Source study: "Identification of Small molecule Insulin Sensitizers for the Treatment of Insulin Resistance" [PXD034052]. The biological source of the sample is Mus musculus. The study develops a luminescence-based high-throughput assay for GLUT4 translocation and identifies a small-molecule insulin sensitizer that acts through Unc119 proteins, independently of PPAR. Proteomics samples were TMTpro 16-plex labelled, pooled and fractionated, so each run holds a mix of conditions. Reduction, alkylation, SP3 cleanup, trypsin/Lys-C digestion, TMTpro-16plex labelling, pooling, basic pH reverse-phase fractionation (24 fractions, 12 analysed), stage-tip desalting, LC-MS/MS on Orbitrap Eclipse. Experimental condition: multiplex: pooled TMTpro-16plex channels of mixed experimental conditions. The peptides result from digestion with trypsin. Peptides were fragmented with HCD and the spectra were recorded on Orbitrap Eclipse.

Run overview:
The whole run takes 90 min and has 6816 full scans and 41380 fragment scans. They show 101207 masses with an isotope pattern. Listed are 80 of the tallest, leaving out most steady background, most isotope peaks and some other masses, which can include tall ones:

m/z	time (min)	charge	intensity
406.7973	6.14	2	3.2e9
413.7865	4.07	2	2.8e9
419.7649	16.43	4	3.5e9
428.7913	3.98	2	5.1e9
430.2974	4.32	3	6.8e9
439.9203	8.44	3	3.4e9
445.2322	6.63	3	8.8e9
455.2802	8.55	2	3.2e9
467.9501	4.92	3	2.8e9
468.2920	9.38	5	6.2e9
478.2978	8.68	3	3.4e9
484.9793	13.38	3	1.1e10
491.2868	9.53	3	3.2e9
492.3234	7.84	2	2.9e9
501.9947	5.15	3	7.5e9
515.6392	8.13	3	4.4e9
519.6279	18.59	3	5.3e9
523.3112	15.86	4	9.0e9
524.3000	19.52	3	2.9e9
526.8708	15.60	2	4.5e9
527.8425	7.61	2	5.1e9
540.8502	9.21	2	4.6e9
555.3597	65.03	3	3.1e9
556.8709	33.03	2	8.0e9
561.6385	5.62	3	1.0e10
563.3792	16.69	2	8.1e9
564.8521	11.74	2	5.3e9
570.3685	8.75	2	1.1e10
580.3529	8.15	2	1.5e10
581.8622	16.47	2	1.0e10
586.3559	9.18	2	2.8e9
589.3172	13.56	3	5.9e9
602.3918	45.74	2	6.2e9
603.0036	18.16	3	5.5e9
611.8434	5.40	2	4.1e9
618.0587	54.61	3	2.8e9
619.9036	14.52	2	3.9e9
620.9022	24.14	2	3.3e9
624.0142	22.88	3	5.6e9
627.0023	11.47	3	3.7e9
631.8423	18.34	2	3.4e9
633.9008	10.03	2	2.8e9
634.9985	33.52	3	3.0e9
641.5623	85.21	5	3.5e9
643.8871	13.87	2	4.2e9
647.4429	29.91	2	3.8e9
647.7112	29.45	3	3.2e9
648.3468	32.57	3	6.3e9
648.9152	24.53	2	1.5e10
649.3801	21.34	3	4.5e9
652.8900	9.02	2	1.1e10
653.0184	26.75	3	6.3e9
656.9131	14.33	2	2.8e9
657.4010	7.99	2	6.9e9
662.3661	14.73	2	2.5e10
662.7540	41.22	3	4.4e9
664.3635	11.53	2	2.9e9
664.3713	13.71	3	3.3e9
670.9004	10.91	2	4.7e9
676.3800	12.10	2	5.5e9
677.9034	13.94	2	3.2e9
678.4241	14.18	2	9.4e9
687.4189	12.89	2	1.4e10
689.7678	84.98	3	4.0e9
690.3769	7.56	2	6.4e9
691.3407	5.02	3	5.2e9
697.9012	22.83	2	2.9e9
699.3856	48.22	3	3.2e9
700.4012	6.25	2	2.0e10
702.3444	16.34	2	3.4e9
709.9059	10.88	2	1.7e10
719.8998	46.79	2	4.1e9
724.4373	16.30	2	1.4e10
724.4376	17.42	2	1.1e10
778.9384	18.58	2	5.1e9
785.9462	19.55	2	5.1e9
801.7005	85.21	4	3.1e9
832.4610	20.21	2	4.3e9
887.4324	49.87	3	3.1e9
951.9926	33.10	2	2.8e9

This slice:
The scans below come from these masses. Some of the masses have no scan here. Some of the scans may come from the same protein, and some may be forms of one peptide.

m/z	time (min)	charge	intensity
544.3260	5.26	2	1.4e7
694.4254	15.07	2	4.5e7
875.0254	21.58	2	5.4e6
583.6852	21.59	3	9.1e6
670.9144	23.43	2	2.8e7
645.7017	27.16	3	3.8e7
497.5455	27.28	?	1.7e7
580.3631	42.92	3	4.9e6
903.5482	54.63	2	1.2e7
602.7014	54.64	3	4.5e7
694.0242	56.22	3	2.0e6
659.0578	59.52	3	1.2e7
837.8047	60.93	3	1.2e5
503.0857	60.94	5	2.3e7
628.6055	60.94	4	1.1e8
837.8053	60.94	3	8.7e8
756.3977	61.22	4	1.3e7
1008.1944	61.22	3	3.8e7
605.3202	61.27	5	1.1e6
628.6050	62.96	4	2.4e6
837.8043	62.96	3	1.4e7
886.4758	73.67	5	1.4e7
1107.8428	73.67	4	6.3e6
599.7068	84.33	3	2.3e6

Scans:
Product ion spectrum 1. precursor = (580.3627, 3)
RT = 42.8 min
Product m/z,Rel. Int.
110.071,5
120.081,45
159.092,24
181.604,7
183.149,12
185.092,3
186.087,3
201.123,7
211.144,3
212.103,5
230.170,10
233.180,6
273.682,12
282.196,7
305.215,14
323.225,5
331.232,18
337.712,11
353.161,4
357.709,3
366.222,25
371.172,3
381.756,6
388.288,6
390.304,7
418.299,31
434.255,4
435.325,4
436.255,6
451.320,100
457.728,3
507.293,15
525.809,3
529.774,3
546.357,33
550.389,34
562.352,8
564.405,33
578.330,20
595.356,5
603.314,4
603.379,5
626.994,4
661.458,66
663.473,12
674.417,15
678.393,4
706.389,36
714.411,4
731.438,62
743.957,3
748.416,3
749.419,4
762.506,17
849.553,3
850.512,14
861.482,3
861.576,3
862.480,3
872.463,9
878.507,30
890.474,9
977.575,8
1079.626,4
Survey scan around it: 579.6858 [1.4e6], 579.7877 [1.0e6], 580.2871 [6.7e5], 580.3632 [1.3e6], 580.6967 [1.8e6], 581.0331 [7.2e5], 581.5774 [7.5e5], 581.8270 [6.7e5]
Potential peptides:
1. [+304.2071]-LQQGFVTPLK[+304.2071]: very high, 99%
From: Targeting protein for Xklp2 (Tpx2, A2APB8)
Marked peaks: immonium F 120.081, int PL-CO 183.149, int QG 186.087, int VT 201.123, int PL 211.144, intact tag 305.215, y3^2 331.232, y4^2 381.756, a1 390.304, b1 418.299, y1 451.320, b2 546.357, y2 564.405, y3 661.458, b3 674.417, b4-NH3 714.411, b4 731.438, y4 762.506, a5 850.512, b5-NH3 861.482, y5 861.576, b5-NH3 M+1 862.480, b5 878.507, b6 977.575

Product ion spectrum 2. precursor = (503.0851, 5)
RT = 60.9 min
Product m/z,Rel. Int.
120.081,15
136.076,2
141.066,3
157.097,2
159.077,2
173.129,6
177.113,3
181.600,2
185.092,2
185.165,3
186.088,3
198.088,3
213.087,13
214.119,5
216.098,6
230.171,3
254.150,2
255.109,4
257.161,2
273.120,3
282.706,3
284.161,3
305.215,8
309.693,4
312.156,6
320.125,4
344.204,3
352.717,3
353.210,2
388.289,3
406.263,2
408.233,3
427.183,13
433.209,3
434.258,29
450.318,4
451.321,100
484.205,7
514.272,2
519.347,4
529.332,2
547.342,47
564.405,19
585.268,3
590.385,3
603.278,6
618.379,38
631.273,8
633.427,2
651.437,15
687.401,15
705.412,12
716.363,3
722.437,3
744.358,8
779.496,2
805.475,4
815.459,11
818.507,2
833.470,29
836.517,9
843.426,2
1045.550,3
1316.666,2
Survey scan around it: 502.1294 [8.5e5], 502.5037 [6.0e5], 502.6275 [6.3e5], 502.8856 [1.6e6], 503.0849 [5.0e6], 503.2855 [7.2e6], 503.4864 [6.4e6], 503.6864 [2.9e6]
Potential peptides:
1. [+304.2071]-ELASQPDVDGFLVGGASLK[+304.2071]: very high, 99%
From: Triosephosphate isomerase (Tpi1, P17751)
Marked peaks: immonium F 120.081, int AS-H2O 141.066, int VG 157.097, int AS 159.077, int PD-CO 185.092, int GGA 186.088, int SQ-H2O 198.088, int PD 213.087, int VGG 214.119, int SQ 216.098, int GGAS 273.120, y2^2 282.706, intact tag 305.215, int PDV 312.156, int DGF 320.125, a1 406.263, int PDVD 427.183, int DGFL 433.209, b1 434.258, y1 451.321, int PDVDG 484.205, a2 519.347, b2-H2O 529.332, b2 547.342, y2 564.405, a3 590.385, b3 618.379, int PDVDGF 631.273, y3-H2O 633.427, y3 651.437, b4-H2O 687.401, b4 705.412, y5 779.496, a5 805.475, b5-H2O 815.459, y6-H2O 818.507, b5 833.470, y6 836.517, b7 1045.550, b10 1316.666

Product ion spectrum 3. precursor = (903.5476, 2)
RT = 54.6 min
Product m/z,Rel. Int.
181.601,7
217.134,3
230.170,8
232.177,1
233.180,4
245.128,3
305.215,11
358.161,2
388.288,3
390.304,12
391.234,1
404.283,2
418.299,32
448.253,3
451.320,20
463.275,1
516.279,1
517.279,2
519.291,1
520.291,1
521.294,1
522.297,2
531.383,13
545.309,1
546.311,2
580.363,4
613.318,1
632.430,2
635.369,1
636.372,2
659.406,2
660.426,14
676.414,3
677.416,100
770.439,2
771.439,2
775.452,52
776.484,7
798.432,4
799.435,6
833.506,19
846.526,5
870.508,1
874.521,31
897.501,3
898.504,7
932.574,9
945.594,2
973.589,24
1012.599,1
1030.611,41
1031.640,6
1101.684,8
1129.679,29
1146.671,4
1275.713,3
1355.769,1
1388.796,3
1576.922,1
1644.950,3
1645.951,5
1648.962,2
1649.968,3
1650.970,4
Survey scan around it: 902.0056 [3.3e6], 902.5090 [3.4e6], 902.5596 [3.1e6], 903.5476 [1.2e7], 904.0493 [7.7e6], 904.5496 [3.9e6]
Potential peptides:
1. [+304.2071]-ILEDVVGVPEK[+304.2071]: very high, 99%
From: Targeting protein for Xklp2 (Tpx2, A2APB8)
Marked peaks: intact tag 305.215, int LED 358.161, a1 390.304, b1 418.299, y1 451.320, b2 531.383, y2 580.363, a3 632.430, y3-H2O 659.406, b3 660.426, y3 677.416, b4 775.452, y4 776.484, y5 833.506, a5 846.526, b5 874.521, y6 932.574, a6 945.594, b6 973.589, b7-H2O 1012.599, b7 1030.611, y7 1031.640, a8 1101.684, b8 1129.679, y8 1146.671, y9 1275.713, b10 1355.769, y10 1388.796

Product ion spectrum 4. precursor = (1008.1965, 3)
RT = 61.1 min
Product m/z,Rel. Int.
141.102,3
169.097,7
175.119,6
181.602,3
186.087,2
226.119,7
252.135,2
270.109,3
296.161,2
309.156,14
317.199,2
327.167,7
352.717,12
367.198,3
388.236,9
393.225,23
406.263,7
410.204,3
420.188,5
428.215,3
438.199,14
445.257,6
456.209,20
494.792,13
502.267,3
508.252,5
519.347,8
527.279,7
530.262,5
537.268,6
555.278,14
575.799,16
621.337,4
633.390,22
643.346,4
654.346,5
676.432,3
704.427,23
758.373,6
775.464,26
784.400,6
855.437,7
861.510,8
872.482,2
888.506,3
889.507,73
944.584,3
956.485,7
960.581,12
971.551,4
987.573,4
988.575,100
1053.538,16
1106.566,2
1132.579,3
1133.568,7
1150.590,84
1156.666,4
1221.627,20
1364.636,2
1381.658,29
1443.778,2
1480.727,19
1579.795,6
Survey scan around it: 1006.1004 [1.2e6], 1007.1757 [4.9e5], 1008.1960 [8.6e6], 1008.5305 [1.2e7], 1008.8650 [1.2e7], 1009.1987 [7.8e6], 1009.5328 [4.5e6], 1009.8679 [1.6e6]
Potential peptides:
1. [+304.2071]-TLNAANVPAGTEVVC[+57.0215]APPTAYIDFAR: very high, 99%
From: Triosephosphate isomerase (Tpi1, P17751)
Marked peaks: int PA-CO 141.102, int PA 169.097, y1 175.119, int NA 186.087, int PAG 226.119, int PPT 296.161, int PAGT 327.167, int APPT 367.198, y3 393.225, b1 406.263, int PAGTE 456.209, y4 508.252, b2 519.347, int PPTAY 530.262, int PAGTEV 555.278, y10^2 575.799, y5 621.337, b3 633.390, int PPTAYI 643.346, a4 676.432, b4 704.427, b5 775.464, y6 784.400, y7 855.437, a6 861.510, b6-NH3 872.482, b6 889.507, y8 956.485, a7 960.581, b7-NH3 971.551, b7 988.575, y9 1053.538, y10-H2O 1132.579, y10-NH3 1133.568, y10 1150.590, b9 1156.666, y11 1221.627, y12-NH3 1364.636, y12 1381.658, b12 1443.778, y13 1480.727, y14 1579.795

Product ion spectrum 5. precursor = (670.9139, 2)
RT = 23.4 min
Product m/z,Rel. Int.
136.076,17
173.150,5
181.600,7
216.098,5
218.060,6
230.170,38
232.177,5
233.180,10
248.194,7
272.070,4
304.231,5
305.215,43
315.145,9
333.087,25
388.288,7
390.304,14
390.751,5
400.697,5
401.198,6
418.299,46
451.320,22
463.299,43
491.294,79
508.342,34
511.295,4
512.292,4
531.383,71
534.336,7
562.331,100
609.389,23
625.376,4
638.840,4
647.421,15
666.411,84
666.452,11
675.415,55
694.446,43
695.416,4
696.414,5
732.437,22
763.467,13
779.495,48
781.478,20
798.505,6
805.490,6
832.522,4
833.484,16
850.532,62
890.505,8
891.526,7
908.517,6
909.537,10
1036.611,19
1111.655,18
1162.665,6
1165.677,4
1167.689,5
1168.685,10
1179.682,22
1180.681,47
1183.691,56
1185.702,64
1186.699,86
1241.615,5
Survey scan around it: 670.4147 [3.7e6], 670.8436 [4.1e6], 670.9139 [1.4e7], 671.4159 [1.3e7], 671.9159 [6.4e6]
Potential peptides:
1. [+304.2071]-WAIGTGK[+304.2071]: very high, 99%
From: Triosephosphate isomerase (Tpi1, P17751)
Marked peaks: int GTG 216.098, intact tag 305.215, y1 451.320, a1 463.299, b1 491.294, y2 508.342, a2 534.336, b2 562.331, y3 609.389, a3 647.421, y4 666.411, b3 675.415, b4 732.437, y5 779.495, a5 805.490, y6-H2O 832.522, b5 833.484, y6 850.532, b6 890.505

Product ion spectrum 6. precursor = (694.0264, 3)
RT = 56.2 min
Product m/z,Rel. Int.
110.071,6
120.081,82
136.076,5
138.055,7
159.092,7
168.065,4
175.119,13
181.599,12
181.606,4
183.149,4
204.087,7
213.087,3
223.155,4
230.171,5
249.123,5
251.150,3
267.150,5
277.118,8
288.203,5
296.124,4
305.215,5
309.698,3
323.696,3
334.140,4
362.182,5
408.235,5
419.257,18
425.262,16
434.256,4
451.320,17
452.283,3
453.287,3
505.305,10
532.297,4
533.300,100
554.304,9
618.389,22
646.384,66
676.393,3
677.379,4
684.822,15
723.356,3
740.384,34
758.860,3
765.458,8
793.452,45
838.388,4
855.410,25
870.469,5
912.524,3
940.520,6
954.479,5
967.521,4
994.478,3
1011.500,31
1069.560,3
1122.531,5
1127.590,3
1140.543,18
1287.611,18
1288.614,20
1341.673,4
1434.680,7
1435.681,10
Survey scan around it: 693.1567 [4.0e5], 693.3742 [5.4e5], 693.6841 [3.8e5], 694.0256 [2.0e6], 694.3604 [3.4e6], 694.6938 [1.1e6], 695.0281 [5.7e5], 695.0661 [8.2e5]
Potential peptides:
1. [+304.2071]-NNLFFEGVDWEHIR: very high, 99%
From: Serine/threonine-protein kinase 38 (Stk38, Q91VJ4)
Marked peaks: immonium H 110.071, immonium F 120.081, immonium W 159.092, y1 175.119, int HI-CO 223.155, int FE-CO 249.123, int HI 251.150, int FE 277.118, y2 288.203, intact tag 305.215, int FEG 334.140, y5-NH3^2 362.182, y3-NH3 408.235, b1 419.257, y3 425.262, a2 505.305, b2 533.300, y4 554.304, a3 618.389, b3 646.384, y5-NH3 723.356, y5 740.384, a4 765.458, b4 793.452, y6-NH3 838.388, y6 855.410, a5 912.524, b5 940.520, y7 954.479, y8-NH3 994.478, y8 1011.500, b6 1069.560, y9-H2O 1122.531, y9 1140.543, y10 1287.611, y10 M+1 1288.614, y11 1434.680, y11 M+1 1435.681

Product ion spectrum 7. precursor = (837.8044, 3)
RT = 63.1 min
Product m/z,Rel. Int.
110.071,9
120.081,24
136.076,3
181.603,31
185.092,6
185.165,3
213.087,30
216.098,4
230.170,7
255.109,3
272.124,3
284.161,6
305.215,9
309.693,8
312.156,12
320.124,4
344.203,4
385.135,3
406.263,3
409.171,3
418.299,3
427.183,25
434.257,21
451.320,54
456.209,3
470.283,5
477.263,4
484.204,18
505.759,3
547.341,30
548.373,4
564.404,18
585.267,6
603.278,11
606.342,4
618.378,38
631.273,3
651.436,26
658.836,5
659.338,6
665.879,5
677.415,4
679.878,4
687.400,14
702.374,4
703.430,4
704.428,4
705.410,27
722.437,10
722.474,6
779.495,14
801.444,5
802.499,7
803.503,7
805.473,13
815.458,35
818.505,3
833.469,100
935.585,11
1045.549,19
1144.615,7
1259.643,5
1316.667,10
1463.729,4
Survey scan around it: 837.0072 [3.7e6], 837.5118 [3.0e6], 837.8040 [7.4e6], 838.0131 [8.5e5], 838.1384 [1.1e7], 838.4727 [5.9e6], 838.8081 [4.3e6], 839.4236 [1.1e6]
The same neutral mass as scan 2, at another charge, but 2 min later. Recurring here: scan 2's b4, b5, b7, b10, y1, y2, y3 and y5.
Potential peptides:
1. [+304.2071]-ELASQPDVDGFLVGGASLK[+304.2071]: very high, 99%
From: Triosephosphate isomerase (Tpi1, P17751)
Marked peaks: immonium F 120.081, int PD-CO 185.092, int PD 213.087, int SQ 216.098, int VDG 272.124, intact tag 305.215, int PDV 312.156, int DGF 320.124, a1 406.263, int PDVD 427.183, b1 434.257, y1 451.320, int PDVDG 484.204, b2 547.341, y2 564.404, b3 618.378, int PDVDGF 631.273, y3 651.436, a4 677.415, b4-H2O 687.400, b4 705.410, y4 722.474, y5 779.495, a5 805.473, b5-H2O 815.458, y6-H2O 818.505, b5 833.469, y7 935.585, b7 1045.549, b8 1144.615, b9 1259.643, b10 1316.667, b11 1463.729

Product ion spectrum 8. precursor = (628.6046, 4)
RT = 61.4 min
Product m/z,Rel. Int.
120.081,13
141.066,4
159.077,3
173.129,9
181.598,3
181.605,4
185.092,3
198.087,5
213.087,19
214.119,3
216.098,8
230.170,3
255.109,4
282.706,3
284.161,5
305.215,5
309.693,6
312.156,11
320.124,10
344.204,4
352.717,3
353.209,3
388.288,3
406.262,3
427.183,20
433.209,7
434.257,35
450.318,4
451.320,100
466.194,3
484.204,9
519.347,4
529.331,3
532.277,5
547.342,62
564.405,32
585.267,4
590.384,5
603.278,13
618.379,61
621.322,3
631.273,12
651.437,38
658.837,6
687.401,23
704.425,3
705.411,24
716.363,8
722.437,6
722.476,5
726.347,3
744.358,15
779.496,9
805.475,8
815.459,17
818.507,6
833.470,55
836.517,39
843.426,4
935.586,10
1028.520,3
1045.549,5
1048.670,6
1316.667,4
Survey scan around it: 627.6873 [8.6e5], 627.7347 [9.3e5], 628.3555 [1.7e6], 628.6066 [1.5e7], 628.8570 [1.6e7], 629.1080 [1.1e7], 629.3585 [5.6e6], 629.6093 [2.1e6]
Same neutral mass as scan 2, in a different charge state. Shared peaks include that scan's b7, b10, y1, y2, y2^2, y3, y5 and y6.
Potential peptides:
1. [+304.2071]-ELASQPDVDGFLVGGASLK[+304.2071]: very high, 99%
From: Triosephosphate isomerase (Tpi1, P17751)
Marked peaks: immonium F 120.081, int AS-H2O 141.066, int AS 159.077, int PD-CO 185.092, int SQ-H2O 198.087, int PD 213.087, int VGG 214.119, int SQ 216.098, y2^2 282.706, intact tag 305.215, int PDV 312.156, int DGF 320.124, a1 406.262, int PDVD 427.183, int DGFL 433.209, b1 434.257, y1 451.320, int PDVDG 484.204, a2 519.347, b2-H2O 529.331, b2 547.342, y2 564.405, a3 590.384, b3 618.379, int PDVDGF 631.273, y3 651.437, b4-H2O 687.401, b4 705.411, y4 722.476, y5 779.496, a5 805.475, b5-H2O 815.459, y6-H2O 818.507, b5 833.470, y6 836.517, y7 935.586, b7-NH3 1028.520, b7 1045.549, y8 1048.670, b10 1316.667

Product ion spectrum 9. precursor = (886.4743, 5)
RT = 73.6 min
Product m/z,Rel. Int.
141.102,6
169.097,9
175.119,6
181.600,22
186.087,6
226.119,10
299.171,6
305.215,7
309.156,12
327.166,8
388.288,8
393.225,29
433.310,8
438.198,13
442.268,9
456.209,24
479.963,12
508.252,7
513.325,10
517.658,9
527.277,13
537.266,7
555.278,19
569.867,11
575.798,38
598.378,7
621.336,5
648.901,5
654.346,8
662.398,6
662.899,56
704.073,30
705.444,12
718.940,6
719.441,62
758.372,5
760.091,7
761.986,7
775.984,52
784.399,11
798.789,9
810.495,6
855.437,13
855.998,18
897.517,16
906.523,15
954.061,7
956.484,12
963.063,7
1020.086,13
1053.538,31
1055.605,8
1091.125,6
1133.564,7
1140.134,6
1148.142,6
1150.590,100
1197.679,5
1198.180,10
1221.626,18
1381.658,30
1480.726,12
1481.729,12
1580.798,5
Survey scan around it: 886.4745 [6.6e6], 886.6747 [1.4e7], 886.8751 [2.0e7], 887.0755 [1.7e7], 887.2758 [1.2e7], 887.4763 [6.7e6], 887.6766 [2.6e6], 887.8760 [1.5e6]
Relative to scan 4, the neutral mass is about 1405.77 Da heavier. Shared peaks include scan 4's y7, y8, y9, y10, y10^2, y11, y12 and y13.
Potential peptides:
1. [+304.2071]-KK[+304.2071]C[+57.0215]LGELIC[+57.0215]TLNAANVPAGTEVVC[+57.0215]APPTAYIDFAR: high, 95%
From: Triosephosphate isomerase (Tpi1, P17751)
Marked peaks: int PA-CO 141.102, int PA 169.097, y1 175.119, int NA 186.087, int PAG 226.119, int LNA 299.171, intact tag 305.215, int PAGT 327.166, y3 393.225, b1 433.310, b6^3 442.268, int PAGTE 456.209, b7^3 479.963, y4 508.252, b3^2 513.325, b8^3 517.658, y9^2 527.277, int PAGTEV 555.278, b4^2 569.867, y10^2 575.798, b5^2 598.378, y5 621.336, b6^2 662.899, b13^3 704.073, b7^2 719.441, b8^2 775.984, y6 784.399, b16^3 798.789, y7 855.437, b9^2 855.998, b10-H2O^2 897.517, b10^2 906.523, b11-H2O^2 954.061, y8 956.484, b11^2 963.063, b12^2 1020.086, y9 1053.538, b13^2 1055.605, b14^2 1091.125, y10-NH3 1133.564, b15^2 1148.142, y10 1150.590, b16^2 1197.679, b16^2 M+1 1198.180, y11 1221.626, y12 1381.658, y13 1480.726, y13 M+1 1481.729

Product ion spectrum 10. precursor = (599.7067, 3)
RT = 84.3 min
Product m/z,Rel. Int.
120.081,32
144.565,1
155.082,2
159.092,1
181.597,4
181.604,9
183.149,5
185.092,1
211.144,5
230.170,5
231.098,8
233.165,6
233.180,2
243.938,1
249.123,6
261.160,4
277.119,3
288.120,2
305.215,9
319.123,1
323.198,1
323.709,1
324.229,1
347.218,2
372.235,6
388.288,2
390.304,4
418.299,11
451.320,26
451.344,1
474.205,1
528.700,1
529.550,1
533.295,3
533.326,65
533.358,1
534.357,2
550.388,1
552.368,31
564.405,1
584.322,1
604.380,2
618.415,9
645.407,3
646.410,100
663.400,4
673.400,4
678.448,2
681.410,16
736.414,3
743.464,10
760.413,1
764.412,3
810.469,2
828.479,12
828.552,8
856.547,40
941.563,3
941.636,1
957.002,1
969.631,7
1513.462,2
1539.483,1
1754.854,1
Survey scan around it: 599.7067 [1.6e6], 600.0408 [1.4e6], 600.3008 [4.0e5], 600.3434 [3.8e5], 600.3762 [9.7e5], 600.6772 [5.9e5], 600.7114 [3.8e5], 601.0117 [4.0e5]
Potential peptides:
1. [+304.2071]-LDIPLLFETK[+304.2071]: very high, 99%
From: Dephospho-CoA kinase domain-containing protein (Dcakd, Q8BHC4)
Marked peaks: immonium F 120.081, int IP-CO 183.149, int IP 211.144, int ET 231.098, int LF-CO 233.165, int FE-CO 249.123, int LF 261.160, int FE 277.119, intact tag 305.215, int IPL 324.229, a1 390.304, b1 418.299, y1 451.320, b2 533.326, y2-H2O 534.357, y2 552.368, a3 618.415, b3 646.410, y3-H2O 663.400, y3 681.410, b4 743.464, y4-H2O 810.469, y4 828.479, a5 828.552, b5 856.547, y5 941.563, a6 941.636, b6 969.631

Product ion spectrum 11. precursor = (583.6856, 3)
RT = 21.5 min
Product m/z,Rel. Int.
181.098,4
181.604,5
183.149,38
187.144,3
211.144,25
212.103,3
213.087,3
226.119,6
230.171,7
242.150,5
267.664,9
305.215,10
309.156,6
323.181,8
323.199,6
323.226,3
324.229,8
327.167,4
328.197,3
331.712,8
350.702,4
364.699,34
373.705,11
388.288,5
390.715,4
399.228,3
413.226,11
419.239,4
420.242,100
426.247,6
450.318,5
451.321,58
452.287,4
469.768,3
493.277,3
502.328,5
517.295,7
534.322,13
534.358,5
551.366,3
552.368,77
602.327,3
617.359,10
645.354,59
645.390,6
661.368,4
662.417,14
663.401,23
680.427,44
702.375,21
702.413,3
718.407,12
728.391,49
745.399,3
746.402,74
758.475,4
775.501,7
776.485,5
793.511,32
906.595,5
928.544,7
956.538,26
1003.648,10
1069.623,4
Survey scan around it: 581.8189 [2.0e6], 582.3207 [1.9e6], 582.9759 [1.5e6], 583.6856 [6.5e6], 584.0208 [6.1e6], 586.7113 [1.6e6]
Potential peptides:
1. [+304.2071]-DPQTPILQTK[+304.2071]: very high, 99%
From: Targeting protein for Xklp2 (Tpx2, A2APB8)
Marked peaks: int PI-CO 183.149, int PI 211.144, int PQ 226.119, int LQ 242.150, intact tag 305.215, int PQT-H2O 309.156, int PIL 324.229, int PQT 327.167, y3-H2O^2 331.712, b1 420.242, y1 451.321, int PILQ 452.287, y6^2 502.328, b2 517.295, y2-H2O 534.358, y2 552.368, a3 617.359, b3 645.354, y3-H2O 662.417, y3-NH3 663.401, y3 680.427, a4 718.407, b4-H2O 728.391, b4 746.402, y4-H2O 775.501, y4-NH3 776.485, y4 793.511, y5 906.595, a6 928.544, b6 956.538, y6 1003.648, b7 1069.623

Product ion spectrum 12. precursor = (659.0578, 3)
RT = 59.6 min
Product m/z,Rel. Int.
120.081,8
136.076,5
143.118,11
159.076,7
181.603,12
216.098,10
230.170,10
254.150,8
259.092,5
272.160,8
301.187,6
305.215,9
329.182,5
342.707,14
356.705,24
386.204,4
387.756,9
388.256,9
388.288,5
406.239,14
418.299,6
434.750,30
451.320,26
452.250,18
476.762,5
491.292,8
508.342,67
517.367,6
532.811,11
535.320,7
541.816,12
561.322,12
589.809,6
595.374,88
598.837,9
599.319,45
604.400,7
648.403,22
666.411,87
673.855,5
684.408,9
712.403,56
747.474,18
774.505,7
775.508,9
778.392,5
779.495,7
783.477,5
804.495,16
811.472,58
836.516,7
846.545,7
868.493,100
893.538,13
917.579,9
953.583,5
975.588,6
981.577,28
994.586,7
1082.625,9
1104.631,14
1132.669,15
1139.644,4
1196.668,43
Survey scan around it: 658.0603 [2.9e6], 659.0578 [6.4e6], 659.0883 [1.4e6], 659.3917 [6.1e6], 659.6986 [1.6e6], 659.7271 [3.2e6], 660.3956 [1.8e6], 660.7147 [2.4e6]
Potential peptides:
1. [+304.2071]-M[+15.9949]FLVGLTGGIASGK[+304.2071]: very high, 99%
From: Dephospho-CoA kinase domain-containing protein (Dcakd, Q8BHC4)
Marked peaks: immonium F 120.081, int TG 159.076, int TGG 216.098, int GLT-H2O 254.150, int GLT 272.160, intact tag 305.215, int GLTG 329.182, y1 451.320, b1 452.250, y2 508.342, b2-CH4SO 535.320, y3 595.374, b2 599.319, y4-H2O 648.403, y4 666.411, a3 684.408, b3 712.403, b4-CH4SO 747.474, y5 779.495, a4 783.477, b5-CH4SO 804.495, b4 811.472, y6 836.516, b5 868.493, y7 893.538, b6-CH4SO 917.579, a6 953.583, b6 981.577, y8 994.586, b7 1082.625, b9-CH4SO 1132.669, b8 1139.644, b9 1196.668

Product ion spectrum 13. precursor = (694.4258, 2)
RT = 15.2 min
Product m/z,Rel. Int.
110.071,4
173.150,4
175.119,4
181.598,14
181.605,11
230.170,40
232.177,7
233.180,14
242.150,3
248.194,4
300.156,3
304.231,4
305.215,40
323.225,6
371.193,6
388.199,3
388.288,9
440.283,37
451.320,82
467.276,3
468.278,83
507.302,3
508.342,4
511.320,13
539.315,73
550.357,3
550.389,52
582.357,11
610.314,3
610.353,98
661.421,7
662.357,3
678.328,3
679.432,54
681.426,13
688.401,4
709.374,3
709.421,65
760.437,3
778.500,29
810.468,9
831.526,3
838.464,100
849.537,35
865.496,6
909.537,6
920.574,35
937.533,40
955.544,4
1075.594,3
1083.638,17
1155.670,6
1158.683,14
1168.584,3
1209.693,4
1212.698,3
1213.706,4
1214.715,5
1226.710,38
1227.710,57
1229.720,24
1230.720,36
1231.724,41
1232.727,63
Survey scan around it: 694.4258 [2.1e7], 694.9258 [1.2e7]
Potential peptides:
1. [+304.2071]-YAAVEVK[+304.2071]: very high, 98%
From: Targeting protein for Xklp2 (Tpx2, A2APB8)
Marked peaks: int AAV 242.150, int AVE 300.156, intact tag 305.215, int AAVE 371.193, a1 440.283, y1 451.320, b1 468.278, a2 511.320, b2 539.315, y2 550.389, a3 582.357, b3 610.353, y3-H2O 661.421, y3 679.432, a4 681.426, b4 709.421, y4 778.500, a5 810.468, y5-H2O 831.526, b5 838.464, y5 849.537, a6 909.537, y6 920.574, b6 937.533

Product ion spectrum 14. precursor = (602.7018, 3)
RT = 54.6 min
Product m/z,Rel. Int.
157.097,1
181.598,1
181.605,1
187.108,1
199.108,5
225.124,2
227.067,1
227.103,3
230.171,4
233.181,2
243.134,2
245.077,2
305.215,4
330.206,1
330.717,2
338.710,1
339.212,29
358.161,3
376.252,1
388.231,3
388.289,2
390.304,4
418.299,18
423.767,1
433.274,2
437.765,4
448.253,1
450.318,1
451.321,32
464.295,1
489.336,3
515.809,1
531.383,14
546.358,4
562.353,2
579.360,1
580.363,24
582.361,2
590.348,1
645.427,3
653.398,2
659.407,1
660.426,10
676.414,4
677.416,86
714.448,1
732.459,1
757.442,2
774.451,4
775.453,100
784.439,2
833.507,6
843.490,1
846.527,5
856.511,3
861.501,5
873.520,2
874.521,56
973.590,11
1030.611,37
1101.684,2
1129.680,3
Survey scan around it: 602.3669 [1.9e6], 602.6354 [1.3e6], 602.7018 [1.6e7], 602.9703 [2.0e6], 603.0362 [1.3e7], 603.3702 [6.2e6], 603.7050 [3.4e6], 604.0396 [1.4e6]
Same neutral mass as scan 3, in a different charge state and at about the same time. The peaks in common include that scan's b5, b6, b7, b8, y1, y2, y3 and y5.
Potential peptides:
1. [+304.2071]-ILEDVVGVPEK[+304.2071]: very high, 99%
From: Targeting protein for Xklp2 (Tpx2, A2APB8)
Marked peaks: int VG 157.097, int PE-CO 199.108, int LE-H2O 225.124, int ED-H2O 227.067, int PE 227.103, int LE 243.134, int ED 245.077, intact tag 305.215, y3-H2O^2 330.206, y3^2 339.212, int LED 358.161, a1 390.304, b1 418.299, y1 451.321, b2 531.383, y2-H2O 562.353, y2 580.363, y3-H2O 659.407, b3 660.426, y3 677.416, b4-H2O 757.442, b4 775.453, y5 833.507, a5 846.527, b5-H2O 856.511, b5 874.521, b6 973.590, b7 1030.611, a8 1101.684, b8 1129.680

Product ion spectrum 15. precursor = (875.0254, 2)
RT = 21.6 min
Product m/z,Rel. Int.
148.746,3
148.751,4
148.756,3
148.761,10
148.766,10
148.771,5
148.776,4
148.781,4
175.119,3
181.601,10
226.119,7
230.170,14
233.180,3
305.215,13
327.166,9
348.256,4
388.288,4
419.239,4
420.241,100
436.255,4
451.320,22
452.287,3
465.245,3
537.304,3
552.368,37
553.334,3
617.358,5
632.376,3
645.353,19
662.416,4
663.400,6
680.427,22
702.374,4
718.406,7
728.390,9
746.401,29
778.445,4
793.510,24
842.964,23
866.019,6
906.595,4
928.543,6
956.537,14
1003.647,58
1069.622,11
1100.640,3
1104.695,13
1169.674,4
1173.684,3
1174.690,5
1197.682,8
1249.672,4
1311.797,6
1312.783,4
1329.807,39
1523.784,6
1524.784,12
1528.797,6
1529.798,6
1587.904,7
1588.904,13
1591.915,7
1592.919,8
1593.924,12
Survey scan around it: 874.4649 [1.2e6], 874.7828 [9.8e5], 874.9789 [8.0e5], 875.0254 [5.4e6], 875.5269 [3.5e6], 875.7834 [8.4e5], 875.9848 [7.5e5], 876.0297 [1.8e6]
Same neutral mass as scan 11, at another charge and at about the same time. The peaks in common include scan 11's b6, b7, y1, y2, y3, y4, y5 and y6.
Potential peptides:
1. [+304.2071]-DPQTPILQTK[+304.2071]: very high, 99%
From: Targeting protein for Xklp2 (Tpx2, A2APB8)
Marked peaks: int PQ 226.119, intact tag 305.215, int PQT 327.166, b1 420.241, y1 451.320, int PILQ 452.287, int PQTPI 537.304, y2 552.368, int PILQT 553.334, a3 617.358, b3 645.353, y3-H2O 662.416, y3-NH3 663.400, y3 680.427, a4 718.406, b4-H2O 728.390, b4 746.401, y4 793.510, precursor-H2O^2 866.019, y5 906.595, a6 928.543, b6 956.537, y6 1003.647, b7 1069.622, y7 1104.695, b8 1197.682, y9-H2O 1311.797, y9-NH3 1312.783, y9 1329.807

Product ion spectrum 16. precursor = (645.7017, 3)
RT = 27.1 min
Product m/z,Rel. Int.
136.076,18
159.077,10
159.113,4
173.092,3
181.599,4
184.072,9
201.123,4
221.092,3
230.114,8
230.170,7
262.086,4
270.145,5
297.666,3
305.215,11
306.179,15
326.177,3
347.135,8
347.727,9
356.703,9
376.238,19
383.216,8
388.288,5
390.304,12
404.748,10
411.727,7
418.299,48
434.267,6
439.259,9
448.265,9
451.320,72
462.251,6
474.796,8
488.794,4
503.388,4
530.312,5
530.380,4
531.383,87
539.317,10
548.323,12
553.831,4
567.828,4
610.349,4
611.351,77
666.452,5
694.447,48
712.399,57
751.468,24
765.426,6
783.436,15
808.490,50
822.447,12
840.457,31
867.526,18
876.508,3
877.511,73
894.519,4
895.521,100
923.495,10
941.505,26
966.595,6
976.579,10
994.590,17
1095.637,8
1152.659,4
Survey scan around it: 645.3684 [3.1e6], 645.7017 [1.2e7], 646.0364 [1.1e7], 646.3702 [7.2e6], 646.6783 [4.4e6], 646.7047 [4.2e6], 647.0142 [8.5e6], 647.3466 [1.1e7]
Potential peptides:
1. [+304.2071]-IIYGGSVTGATC[+57.0215]K[+304.2071]: very high, 99%
From: Triosephosphate isomerase (Tpi1, P17751)
Marked peaks: immonium Y 136.076, int TG 159.077, int AT 173.092, int VT 201.123, int YG 221.092, int TGA 230.114, int TC[+57.0215] 262.086, y2-NH3^2 297.666, intact tag 305.215, y2^2 306.179, y3^2 356.703, y4-H2O^2 383.216, a1 390.304, y5-H2O^2 411.727, b1 418.299, y1 451.320, y6-H2O^2 462.251, a2 503.388, b2 531.383, y2 611.351, a3 666.452, b3 694.447, y3 712.399, b4 751.468, y4-H2O 765.426, y4 783.436, b5 808.490, y5-H2O 822.447, y5 840.457, a6 867.526, b6-H2O 877.511, b6 895.521, y6-H2O 923.495, y6 941.505, a7 966.595, b7-H2O 976.579, b7 994.590, b8 1095.637, b9 1152.659

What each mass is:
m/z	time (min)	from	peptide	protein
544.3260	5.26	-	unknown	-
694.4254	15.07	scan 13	[+304.2071]-YAAVEVK[+304.2071]	Tpx2
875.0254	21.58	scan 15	[+304.2071]-DPQTPILQTK[+304.2071]	Tpx2
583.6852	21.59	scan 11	[+304.2071]-DPQTPILQTK[+304.2071]	Tpx2
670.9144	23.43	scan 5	[+304.2071]-WAIGTGK[+304.2071]	Tpi1
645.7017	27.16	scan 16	[+304.2071]-IIYGGSVTGATC[+57.0215]K[+304.2071]	Tpi1
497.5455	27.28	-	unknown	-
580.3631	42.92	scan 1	[+304.2071]-LQQGFVTPLK[+304.2071]	Tpx2
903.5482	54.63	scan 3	[+304.2071]-ILEDVVGVPEK[+304.2071]	Tpx2
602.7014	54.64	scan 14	[+304.2071]-ILEDVVGVPEK[+304.2071]	Tpx2
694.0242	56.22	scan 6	[+304.2071]-NNLFFEGVDWEHIR	Stk38
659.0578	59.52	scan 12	[+304.2071]-M[+15.9949]FLVGLTGGIASGK[+304.2071]	Dcakd
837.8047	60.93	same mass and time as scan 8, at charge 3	[+304.2071]-ELASQPDVDGFLVGGASLK[+304.2071]	Tpi1
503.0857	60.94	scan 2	[+304.2071]-ELASQPDVDGFLVGGASLK[+304.2071]	Tpi1
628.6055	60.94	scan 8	[+304.2071]-ELASQPDVDGFLVGGASLK[+304.2071]	Tpi1
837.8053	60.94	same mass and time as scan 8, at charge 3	[+304.2071]-ELASQPDVDGFLVGGASLK[+304.2071]	Tpi1
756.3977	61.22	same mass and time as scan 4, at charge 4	[+304.2071]-TLNAANVPAGTEVVC[+57.0215]APPTAYIDFAR	Tpi1
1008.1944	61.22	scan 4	[+304.2071]-TLNAANVPAGTEVVC[+57.0215]APPTAYIDFAR	Tpi1
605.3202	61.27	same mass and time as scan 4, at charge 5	[+304.2071]-TLNAANVPAGTEVVC[+57.0215]APPTAYIDFAR	Tpi1
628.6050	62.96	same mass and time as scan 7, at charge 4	[+304.2071]-ELASQPDVDGFLVGGASLK[+304.2071]	Tpi1
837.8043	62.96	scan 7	[+304.2071]-ELASQPDVDGFLVGGASLK[+304.2071]	Tpi1
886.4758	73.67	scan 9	[+304.2071]-KK[+304.2071]C[+57.0215]LGELIC[+57.0215]TLNAANVPAGTEVVC[+57.0215]APPTAYIDFAR	Tpi1
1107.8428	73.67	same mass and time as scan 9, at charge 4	[+304.2071]-KK[+304.2071]C[+57.0215]LGELIC[+57.0215]TLNAANVPAGTEVVC[+57.0215]APPTAYIDFAR	Tpi1
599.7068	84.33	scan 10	[+304.2071]-LDIPLLFETK[+304.2071]	Dcakd

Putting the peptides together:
- Scans 1, 3, 11, 13, 14 and 15: 4 peptides of Targeting protein for Xklp2 (Tpx2, A2APB8). These scans cover residues 66-75, 366-375, 466-476 and 720-726 of its 745 residues.
- Scans 2, 4, 5, 7, 8, 9 and 16: 5 peptides of Triosephosphate isomerase (Tpi1, P17751). These scans cover residues 19-53, 169-175 and 207-238 of its 249 residues.
- Scans 10 and 12: 2 peptides of Dephospho-CoA kinase domain-containing protein (Dcakd, Q8BHC4). These scans cover residues 1-14 and 112-121 of its 231 residues.